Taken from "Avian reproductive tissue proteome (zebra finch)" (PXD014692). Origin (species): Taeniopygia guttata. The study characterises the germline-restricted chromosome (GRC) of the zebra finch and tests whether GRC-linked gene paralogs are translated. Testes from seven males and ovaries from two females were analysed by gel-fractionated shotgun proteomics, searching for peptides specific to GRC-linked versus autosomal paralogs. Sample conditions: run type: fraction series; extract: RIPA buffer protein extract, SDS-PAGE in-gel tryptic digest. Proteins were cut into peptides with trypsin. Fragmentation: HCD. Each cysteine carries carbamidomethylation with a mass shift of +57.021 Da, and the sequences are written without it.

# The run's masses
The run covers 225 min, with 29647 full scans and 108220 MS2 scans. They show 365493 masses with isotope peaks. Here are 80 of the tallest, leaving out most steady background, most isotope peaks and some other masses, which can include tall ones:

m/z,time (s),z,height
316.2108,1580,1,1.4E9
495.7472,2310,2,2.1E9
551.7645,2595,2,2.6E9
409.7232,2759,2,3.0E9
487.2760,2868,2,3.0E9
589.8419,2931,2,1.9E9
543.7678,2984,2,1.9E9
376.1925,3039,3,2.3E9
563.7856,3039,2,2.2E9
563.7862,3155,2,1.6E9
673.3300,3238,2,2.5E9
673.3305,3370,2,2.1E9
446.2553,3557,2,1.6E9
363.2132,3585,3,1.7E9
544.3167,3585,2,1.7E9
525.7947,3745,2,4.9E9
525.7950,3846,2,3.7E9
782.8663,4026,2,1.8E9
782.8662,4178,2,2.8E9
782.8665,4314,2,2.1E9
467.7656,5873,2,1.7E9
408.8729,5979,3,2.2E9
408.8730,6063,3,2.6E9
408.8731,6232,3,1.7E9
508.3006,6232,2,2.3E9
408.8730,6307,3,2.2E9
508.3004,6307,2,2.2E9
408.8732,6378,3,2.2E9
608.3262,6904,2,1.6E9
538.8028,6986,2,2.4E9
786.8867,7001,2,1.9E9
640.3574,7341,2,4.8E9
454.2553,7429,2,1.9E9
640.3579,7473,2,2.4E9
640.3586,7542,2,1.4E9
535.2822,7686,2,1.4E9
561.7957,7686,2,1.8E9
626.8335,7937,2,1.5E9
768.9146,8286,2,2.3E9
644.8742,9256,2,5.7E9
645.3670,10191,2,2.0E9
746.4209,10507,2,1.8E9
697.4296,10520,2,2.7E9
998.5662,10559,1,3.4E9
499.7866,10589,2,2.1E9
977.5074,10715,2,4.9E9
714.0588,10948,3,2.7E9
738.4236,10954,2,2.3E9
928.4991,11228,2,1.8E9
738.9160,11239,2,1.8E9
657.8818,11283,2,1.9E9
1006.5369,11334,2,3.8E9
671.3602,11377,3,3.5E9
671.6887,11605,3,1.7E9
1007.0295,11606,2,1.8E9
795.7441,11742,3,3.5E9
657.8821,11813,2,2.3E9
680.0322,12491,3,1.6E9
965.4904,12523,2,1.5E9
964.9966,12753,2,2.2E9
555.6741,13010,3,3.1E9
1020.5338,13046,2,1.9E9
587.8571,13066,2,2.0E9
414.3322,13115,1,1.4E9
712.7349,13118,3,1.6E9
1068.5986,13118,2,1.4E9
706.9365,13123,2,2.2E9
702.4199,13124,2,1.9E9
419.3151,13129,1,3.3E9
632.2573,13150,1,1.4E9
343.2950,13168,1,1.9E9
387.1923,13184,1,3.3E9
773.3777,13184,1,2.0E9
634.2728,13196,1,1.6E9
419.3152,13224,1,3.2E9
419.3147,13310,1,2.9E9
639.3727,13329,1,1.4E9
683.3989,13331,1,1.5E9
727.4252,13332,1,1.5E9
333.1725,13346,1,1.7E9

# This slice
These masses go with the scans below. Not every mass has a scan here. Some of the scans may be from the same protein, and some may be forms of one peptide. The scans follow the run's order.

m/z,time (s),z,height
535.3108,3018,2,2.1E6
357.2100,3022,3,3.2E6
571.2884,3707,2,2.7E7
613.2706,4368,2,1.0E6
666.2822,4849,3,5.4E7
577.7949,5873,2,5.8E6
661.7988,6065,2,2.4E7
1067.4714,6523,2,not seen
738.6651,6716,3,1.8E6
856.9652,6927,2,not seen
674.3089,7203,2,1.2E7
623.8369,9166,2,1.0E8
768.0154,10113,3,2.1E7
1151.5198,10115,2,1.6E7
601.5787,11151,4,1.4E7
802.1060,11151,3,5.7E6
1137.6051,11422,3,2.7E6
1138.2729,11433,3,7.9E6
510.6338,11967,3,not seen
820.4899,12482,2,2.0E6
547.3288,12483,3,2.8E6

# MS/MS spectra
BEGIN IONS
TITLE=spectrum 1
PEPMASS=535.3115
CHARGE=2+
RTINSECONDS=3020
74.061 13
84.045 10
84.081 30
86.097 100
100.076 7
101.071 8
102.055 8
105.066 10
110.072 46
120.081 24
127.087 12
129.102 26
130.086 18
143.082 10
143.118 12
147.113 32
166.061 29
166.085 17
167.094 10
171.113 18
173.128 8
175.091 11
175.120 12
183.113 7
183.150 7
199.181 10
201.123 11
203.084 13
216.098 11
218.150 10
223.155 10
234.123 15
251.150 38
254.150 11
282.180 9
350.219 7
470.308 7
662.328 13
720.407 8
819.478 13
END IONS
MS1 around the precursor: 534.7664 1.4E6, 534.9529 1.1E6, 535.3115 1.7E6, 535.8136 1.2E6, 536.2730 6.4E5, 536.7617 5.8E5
First choice: IHVGNAFIAK
Assignment confidence: good, 90%
Alternative assignments: n/a
Source protein: Dual specificity protein phosphatase (DUSP3, A0A674GWG9)
Marked peaks: 86.097: immonium L/I, 110.072: immonium H, 251.150: b(2), 147.113: y(1), 84.081: immonium K-NH3, 129.102: y(1)-H2O, 120.081: immonium F, 130.086: y(1)-NH3, 819.478: y(8), 201.123: y(2)-NH3, 223.155: a(2), 218.150: y(2), 720.407: y(7), 350.219: b(3)

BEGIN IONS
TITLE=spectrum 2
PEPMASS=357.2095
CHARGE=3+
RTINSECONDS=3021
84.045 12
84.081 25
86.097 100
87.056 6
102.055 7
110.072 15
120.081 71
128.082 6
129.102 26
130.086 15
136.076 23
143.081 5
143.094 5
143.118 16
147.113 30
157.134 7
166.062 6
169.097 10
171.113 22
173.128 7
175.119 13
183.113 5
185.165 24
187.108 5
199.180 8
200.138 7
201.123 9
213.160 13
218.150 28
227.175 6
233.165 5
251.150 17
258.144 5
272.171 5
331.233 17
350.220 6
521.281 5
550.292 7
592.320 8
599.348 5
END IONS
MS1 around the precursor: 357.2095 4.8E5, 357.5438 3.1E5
The same neutral mass as scan 1, at another charge and at about the same time. Recurring here: that scan's b(2), b(3), y(1) and y(2).
First choice: IHVGNAFIAK
Assignment confidence: firm, 99%
Alternative assignments: n/a
Source protein: Dual specificity protein phosphatase (DUSP3, A0A674GWG9)
Marked peaks: 86.097: immonium L/I, 120.081: immonium F, 147.113: y(1), 218.150: y(2), 129.102: y(1)-H2O, 84.081: immonium K-NH3, 331.233: y(3), 251.150: b(2), 110.072: immonium H, 130.086: y(1)-NH3, 201.123: y(2)-NH3, 592.320: b(6), 200.138: y(2)-H2O, 350.220: b(3), 87.056: immonium N, 521.281: b(5)

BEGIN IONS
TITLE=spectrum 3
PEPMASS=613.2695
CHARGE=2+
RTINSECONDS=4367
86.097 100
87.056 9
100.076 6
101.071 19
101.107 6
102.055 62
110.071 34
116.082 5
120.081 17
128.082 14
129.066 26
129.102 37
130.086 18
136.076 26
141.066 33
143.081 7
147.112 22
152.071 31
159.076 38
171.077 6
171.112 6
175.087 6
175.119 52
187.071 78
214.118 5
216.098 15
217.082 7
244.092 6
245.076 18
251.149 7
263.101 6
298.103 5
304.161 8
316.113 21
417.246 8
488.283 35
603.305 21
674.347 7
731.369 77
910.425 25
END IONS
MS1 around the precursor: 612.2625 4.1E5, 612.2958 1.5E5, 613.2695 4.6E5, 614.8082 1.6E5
First choice: no peptide assigned

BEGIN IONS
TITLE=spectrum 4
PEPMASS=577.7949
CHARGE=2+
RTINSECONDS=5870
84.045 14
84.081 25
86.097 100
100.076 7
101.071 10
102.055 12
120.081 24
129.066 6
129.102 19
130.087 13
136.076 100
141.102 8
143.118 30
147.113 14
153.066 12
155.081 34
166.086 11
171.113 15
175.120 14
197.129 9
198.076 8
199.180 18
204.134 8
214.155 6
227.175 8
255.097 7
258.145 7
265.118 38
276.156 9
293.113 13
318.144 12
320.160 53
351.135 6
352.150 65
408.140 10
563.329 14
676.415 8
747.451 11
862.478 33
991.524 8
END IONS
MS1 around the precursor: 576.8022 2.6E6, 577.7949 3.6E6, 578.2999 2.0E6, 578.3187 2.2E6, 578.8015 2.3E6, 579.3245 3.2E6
First choice: YEDAIQFIR
Assignment confidence: firm, 99%
Alternative assignments: n/a
Source protein: Protein tyrosine phosphatase type IVA 3 (PTP4A3, A0A674GI70)
Marked peaks: 86.097: immonium L/I, 136.076: immonium Y, 265.118: a(2), 862.478: y(7), 120.081: immonium F, 84.045: immonium E-H2O, 563.329: y(4), 175.120: y(1), 293.113: b(2), 102.055: immonium E, 747.451: y(6), 408.140: b(3), 101.071: immonium Q, 676.415: y(5), 991.524: y(8)

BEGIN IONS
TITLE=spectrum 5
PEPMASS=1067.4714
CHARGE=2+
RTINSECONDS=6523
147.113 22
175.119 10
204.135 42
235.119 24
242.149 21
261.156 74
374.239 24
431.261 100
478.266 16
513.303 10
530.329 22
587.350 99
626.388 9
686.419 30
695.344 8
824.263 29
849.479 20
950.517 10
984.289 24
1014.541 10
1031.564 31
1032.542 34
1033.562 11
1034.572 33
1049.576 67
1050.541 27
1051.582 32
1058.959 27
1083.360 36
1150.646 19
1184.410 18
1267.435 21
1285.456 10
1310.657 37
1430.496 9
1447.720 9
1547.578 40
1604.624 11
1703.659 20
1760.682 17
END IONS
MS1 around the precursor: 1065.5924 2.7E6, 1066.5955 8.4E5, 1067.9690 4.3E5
First choice: CGENEN(-17.03)HCVTTYVGVGLGGK
Assignment confidence: tentative, 40%
Alternative assignments: CGEN(-17.03)ENHCVTTYVGVGLGGK (speculative, 30%)
Localization is not certain.
Source protein: UPAR/Ly6 domain-containing protein (A0A674H774), if the peptide is right
Marked peaks, assuming the first: 431.261: y(5), 587.350: y(7), 261.156: y(3), 204.135: y(2), 1547.578: b(13), 1310.657: y(13), 1083.360: b(9), 1051.582: y(11), 686.419: y(8), 824.263: b(7), 1058.959: prec-NH3++, 374.239: y(4), 984.289: b(8), 147.113: y(1), 530.329: y(6), 1267.435: b(11)-H2O, 849.479: y(9), 1703.659: b(15), 1150.646: y(12), 1184.410: b(10), 1760.682: b(16), 1604.624: b(14), 1033.562: y(11)-H2O, 1285.456: b(11), 513.303: y(6)-NH3, 950.517: y(10), 1447.720: y(14), 1430.496: b(12)-H2O

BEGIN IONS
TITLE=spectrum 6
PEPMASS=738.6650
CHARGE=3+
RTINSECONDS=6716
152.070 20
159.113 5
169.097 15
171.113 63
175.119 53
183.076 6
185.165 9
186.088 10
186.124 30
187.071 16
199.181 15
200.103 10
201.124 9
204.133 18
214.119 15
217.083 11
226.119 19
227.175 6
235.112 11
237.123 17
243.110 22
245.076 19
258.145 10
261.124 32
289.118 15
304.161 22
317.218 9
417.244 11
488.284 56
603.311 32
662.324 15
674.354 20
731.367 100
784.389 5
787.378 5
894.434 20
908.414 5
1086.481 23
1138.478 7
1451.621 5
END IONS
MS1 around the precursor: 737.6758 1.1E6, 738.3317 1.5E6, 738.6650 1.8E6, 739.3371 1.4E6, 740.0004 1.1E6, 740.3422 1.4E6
First choice: no peptide assigned

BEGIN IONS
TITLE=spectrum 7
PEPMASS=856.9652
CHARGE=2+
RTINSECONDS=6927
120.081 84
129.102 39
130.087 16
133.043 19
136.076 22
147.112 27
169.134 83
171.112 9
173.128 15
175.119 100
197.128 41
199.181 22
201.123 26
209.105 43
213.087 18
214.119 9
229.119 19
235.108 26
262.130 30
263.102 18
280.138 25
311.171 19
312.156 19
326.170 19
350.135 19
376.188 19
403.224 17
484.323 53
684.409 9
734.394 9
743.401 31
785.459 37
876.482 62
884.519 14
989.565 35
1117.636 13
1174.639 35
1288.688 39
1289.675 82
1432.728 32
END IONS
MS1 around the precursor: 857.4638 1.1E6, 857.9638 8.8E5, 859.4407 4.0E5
First choice: IDPVNGQITTTAVLDR
Assignment confidence: firm, 99%
Alternative assignments: n/a
Source protein: Cadherin 2 (CDH2, A0A674GN87)
Marked peaks: 175.119: y(1), 876.482: y(8), 1288.688: y(12), 1174.639: y(11), 989.565: y(9), 201.123: a(2), 326.170: b(3), 312.156: DPV internal, 229.119: b(2), 311.171: PVN internal, 403.224: y(3), 1117.636: y(10), 734.394: y(14)-NH3++

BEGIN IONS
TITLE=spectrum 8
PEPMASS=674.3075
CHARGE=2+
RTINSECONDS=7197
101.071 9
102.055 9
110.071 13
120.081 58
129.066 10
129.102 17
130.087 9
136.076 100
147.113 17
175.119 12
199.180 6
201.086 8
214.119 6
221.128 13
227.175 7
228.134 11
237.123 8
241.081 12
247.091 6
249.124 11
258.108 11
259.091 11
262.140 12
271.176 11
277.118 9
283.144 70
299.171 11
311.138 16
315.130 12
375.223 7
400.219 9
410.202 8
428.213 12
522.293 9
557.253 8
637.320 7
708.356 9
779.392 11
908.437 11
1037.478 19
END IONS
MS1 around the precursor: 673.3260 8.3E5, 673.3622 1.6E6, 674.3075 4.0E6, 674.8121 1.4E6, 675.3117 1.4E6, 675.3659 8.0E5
First choice: YFEEAADFIDK
Assignment confidence: firm, 99%
Alternative assignments: n/a
Source protein: Dual specificity protein phosphatase (DUSP3, A0A674GWG9)
Marked peaks: 136.076: immonium Y, 283.144: a(2), 120.081: immonium F, 1037.478: y(9), 147.113: y(1), 129.102: y(1)-H2O, 311.138: b(2), 241.081: EE-H2O internal, 262.140: y(2), 908.437: y(8), 249.124: FE-CO internal, 779.392: y(7), 258.108: AAD internal, 259.091: EE internal, 277.118: FE internal, 130.087: y(1)-NH3, 102.055: immonium E, 708.356: y(6), 522.293: y(4), 201.086: EA internal, 375.223: y(3), 637.320: y(5)

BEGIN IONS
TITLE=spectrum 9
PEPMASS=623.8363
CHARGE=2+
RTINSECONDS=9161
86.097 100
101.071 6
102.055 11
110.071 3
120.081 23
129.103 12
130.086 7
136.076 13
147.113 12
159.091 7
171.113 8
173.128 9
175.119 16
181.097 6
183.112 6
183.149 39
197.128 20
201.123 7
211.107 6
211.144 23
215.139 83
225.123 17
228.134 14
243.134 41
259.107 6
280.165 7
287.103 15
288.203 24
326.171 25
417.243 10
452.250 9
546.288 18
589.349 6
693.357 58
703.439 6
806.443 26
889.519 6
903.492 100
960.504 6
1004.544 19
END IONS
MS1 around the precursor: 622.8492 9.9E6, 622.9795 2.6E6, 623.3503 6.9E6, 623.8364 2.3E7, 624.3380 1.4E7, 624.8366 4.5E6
First choice: ELTPLFEELR
Assignment confidence: firm, 99%
Alternative assignments: n/a
Source protein: Ragulator complex protein LAMTOR3 (LAMTOR3, B5G0G8)
Marked peaks: 903.492: y(7), 86.097: immonium L/I, 215.139: a(2), 693.357: y(5), 243.134: b(2), 183.149: PL-CO internal, 806.443: y(6), 326.171: b(3)-H2O, 288.203: y(2), 120.081: immonium F, 211.144: PL internal, 1004.544: y(8), 546.288: y(4), 225.123: b(2)-H2O, 175.119: y(1), 102.055: a(1), 417.243: y(3), 452.250: y(7)++

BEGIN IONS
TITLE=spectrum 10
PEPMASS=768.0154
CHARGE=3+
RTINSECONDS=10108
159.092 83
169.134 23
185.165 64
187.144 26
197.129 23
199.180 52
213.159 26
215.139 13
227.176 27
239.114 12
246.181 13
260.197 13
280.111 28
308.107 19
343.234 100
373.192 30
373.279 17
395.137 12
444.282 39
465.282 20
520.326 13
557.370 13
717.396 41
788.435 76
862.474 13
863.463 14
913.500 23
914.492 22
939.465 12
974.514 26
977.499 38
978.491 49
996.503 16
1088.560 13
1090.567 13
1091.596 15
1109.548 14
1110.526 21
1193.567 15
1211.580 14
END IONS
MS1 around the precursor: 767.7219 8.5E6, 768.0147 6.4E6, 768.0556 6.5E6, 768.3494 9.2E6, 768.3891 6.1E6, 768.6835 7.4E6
First choice: LVCFSCSDASSNWACLTPVK
Assignment confidence: firm, 99%
Alternative assignments: n/a
Source protein: UPAR/Ly6 domain-containing protein (A0A674H774)
Marked peaks: 343.234: y(3), 159.092: immonium W, 788.435: y(7), 185.165: a(2), 717.396: y(6), 444.282: y(4), 373.192: b(3), 280.111: CF-CO internal, 974.514: y(8), 213.159: b(2), 187.144: LT-CO internal, 169.134: PV-CO internal, 197.129: PV internal, 308.107: CF internal, 1088.560: y(9), 246.181: y(2), 215.139: LT internal, 557.370: y(5), 395.137: CFS internal

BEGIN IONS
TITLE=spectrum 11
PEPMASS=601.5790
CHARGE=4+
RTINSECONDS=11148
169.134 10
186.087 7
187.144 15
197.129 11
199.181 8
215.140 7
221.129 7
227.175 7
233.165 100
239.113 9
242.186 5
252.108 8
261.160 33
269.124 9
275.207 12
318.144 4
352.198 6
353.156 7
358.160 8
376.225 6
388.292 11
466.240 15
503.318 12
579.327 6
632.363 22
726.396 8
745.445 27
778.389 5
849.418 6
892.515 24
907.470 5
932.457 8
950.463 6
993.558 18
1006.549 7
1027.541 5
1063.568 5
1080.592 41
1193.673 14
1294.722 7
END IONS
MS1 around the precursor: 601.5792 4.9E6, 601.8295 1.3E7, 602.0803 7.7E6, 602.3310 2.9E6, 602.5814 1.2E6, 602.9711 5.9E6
First choice: FLITHNPTNATLSTFLEDLKK
Assignment confidence: firm, 99%
Alternative assignments: n/a
Source protein: Protein tyrosine phosphatase type IVA 3 (PTP4A3, A0A674GI70)
Marked peaks: 233.165: a(2), 1080.592: y(9), 261.160: b(2), 745.445: y(6), 892.515: y(7), 632.363: y(5), 993.558: y(8), 466.240: ITHN internal, 187.144: IT-CO internal, 1193.673: y(10), 503.318: y(4), 275.207: y(2), 197.129: IT-H2O internal, 388.292: y(3), 239.113: TH internal, 252.108: HN internal, 199.181: LI-CO internal, 726.396: b(6), 358.160: LED internal, 227.175: LI internal, 1294.722: y(11), 215.140: IT internal, 186.087: NA internal, 353.156: THN internal, 352.198: ITH internal, 242.186: LK internal, 907.470: b(8)-NH3, 1063.568: y(9)-NH3

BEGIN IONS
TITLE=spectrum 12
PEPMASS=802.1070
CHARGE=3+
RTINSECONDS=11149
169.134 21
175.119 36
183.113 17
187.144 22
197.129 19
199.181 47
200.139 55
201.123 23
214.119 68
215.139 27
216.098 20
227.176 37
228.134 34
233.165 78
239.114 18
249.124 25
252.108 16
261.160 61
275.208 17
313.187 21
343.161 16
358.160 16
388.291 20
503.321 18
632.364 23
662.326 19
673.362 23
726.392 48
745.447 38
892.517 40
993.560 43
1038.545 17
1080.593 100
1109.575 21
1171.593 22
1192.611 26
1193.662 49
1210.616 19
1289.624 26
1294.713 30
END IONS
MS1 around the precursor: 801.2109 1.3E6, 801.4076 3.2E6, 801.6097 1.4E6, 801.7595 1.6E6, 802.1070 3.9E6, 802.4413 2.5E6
First choice: FLITHNPTNATLSTFLEDLKK at M+1
Assignment confidence: firm, 99%
Alternative assignments: n/a
Source protein: Protein tyrosine phosphatase type IVA 3 (PTP4A3, A0A674GI70)
Marked peaks: 1080.593: y(9), 233.165: a(2), 261.160: b(2), 1193.662: y(10), 726.392: b(6), 199.181: LI-CO internal, 993.560: y(8), 892.517: y(7), 745.447: y(6), 227.176: LI internal, 1294.713: y(11), 215.139: IT internal, 1192.611: b(11)-H2O, 249.124: TF internal, 632.364: y(5), 201.123: LS internal, 187.144: IT-CO internal, 1109.575: b(10), 388.291: y(3), 216.098: TN internal, 197.129: IT-H2O internal, 1210.616: b(11), 503.321: y(4), 239.114: TH internal, 1038.545: b(9), 183.113: LS-H2O internal, 275.208: y(2), 358.160: LED internal, 252.108: HN internal

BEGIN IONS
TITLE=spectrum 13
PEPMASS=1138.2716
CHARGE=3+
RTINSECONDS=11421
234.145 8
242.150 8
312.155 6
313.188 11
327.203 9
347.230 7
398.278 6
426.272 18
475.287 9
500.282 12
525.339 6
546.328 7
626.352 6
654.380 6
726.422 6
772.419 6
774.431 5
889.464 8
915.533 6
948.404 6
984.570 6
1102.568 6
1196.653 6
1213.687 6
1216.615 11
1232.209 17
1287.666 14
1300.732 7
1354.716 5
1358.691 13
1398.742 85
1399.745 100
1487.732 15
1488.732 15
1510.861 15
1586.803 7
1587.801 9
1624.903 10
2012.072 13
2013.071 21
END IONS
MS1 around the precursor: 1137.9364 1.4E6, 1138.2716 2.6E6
First choice: YSATGPGADQPPTGIFIINPISGQLSVTKPLDR at M+2
Assignment confidence: tentative, 60%
Alternative assignments: n/a
Source protein: Cadherin 2 (CDH2, A0A674GN87), if the peptide is right
Marked peaks: 1232.209: y(23)++, 1510.861: y(14), 500.282: y(4), 1624.903: y(15), 1300.732: y(12), 948.404: b(10), 915.533: y(8), 1213.687: y(11), 1196.653: y(11)-NH3

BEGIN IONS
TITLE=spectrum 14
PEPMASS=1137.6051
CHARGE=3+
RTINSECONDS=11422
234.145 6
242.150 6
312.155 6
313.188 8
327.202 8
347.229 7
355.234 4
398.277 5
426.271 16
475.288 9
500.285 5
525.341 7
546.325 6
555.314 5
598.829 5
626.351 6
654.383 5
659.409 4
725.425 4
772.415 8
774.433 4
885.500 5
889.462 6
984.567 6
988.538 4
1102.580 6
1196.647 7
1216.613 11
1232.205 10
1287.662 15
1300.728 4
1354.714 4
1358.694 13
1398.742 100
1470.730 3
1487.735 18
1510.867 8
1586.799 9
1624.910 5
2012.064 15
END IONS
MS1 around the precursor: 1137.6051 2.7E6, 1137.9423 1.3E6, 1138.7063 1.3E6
First choice: YSATGPGADQPPTGIFIINPISGQLSVTKPLDR
Assignment confidence: tentative, 60%
Alternative assignments: n/a
Source protein: Cadherin 2 (CDH2, A0A674GN87), if the peptide is right
Marked peaks: 1232.205: y(23)++, 1510.867: y(14), 500.285: y(4), 1624.910: y(15), 1300.728: y(12)

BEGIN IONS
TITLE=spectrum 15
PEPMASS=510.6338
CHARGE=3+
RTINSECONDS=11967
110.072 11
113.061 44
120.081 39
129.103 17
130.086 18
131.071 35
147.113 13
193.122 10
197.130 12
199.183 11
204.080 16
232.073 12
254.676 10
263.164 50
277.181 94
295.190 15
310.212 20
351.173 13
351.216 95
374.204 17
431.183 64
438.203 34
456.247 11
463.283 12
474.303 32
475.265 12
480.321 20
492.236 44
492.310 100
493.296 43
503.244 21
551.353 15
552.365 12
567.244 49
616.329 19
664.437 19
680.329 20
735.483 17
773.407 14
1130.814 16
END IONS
First choice: APVLVALALIESGM(+15.99)K at M+2
Assignment confidence: firm, 99%
Alternative assignments: n/a
Source protein: Protein tyrosine phosphatase type IVA 3 (PTP4A3, A0A674GI70)
Marked peaks: 567.244: y(5), 438.203: y(4), 503.244: y(5)-CH4SO, 680.329: y(6), 480.321: b(5), 664.437: b(7), 616.329: y(6)-CH4SO, 130.086: y(1)-NH3, 129.103: y(1)-H2O, 374.204: y(4)-CH4SO, 735.483: b(8), 551.353: b(6), 147.113: y(1), 351.173: y(3)

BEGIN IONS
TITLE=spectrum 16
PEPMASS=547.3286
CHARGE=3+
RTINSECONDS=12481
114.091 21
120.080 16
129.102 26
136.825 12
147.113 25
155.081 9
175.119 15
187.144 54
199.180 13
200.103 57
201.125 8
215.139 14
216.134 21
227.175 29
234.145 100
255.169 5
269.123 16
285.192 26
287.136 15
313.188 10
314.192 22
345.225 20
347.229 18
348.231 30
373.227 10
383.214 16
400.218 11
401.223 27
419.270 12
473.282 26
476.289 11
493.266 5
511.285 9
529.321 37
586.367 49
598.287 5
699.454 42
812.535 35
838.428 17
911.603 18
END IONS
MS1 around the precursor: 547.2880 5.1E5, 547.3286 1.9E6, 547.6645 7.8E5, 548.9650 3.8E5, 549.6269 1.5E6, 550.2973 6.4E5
First choice: TIAENSLVILLQGLR
Assignment confidence: firm, 99%
Alternative assignments: n/a
Source protein: LSM10, U7 small nuclear RNA associated (LSM10, A0A674GLE2)
Marked peaks: 187.144: a(2), 586.367: y(5), 699.454: y(6), 812.535: y(7), 473.282: y(4), 345.225: y(3), 911.603: y(8), 175.119: y(1), 215.139: b(2), 598.287: b(6)-H2O

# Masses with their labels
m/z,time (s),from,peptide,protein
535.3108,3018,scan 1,IHVGNAFIAK,DUSP3
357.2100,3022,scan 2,IHVGNAFIAK,DUSP3
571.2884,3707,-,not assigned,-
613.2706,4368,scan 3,not assigned,-
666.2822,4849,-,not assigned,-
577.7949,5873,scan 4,YEDAIQFIR,PTP4A3
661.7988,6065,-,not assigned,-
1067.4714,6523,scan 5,CGENEN(-17.03)HCVTTYVGVGLGGK (only a guess),"UPAR/Ly6 domain-containing protein (A0A674H774), if the peptide is right"
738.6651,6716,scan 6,not assigned,-
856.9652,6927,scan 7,IDPVNGQITTTAVLDR,CDH2
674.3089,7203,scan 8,YFEEAADFIDK,DUSP3
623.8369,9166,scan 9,ELTPLFEELR,LAMTOR3
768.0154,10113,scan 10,LVCFSCSDASSNWACLTPVK,UPAR/Ly6 domain-containing protein (A0A674H774)
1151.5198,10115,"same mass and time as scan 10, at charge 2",LVCFSCSDASSNWACLTPVK,UPAR/Ly6 domain-containing protein (A0A674H774)
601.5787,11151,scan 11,FLITHNPTNATLSTFLEDLKK,PTP4A3
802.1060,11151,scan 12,FLITHNPTNATLSTFLEDLKK at M+1,PTP4A3
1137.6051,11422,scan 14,YSATGPGADQPPTGIFIINPISGQLSVTKPLDR (uncertain),"CDH2, if the peptide is right"
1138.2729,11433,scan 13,YSATGPGADQPPTGIFIINPISGQLSVTKPLDR at M+2 (uncertain),"CDH2, if the peptide is right"
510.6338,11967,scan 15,APVLVALALIESGM(+15.99)K at M+2,PTP4A3
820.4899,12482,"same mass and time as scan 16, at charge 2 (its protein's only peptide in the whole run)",TIAENSLVILLQGLR,LSM10 (rests on one peptide)
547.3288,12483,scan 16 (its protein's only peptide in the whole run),TIAENSLVILLQGLR,LSM10 (rests on one peptide)

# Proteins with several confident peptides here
- Scans 1, 2 and 8: 2 peptides of Dual specificity protein phosphatase (DUSP3, A0A674GWG9). These scans cover residues 36-45 and 100-110 of its 184 residues.
- Scans 4, 11, 12 and 15: 3 peptides of Protein tyrosine phosphatase type IVA 3 (PTP4A3, A0A674GI70). These scans cover residues 19-39 and 111-134 of its 173 residues.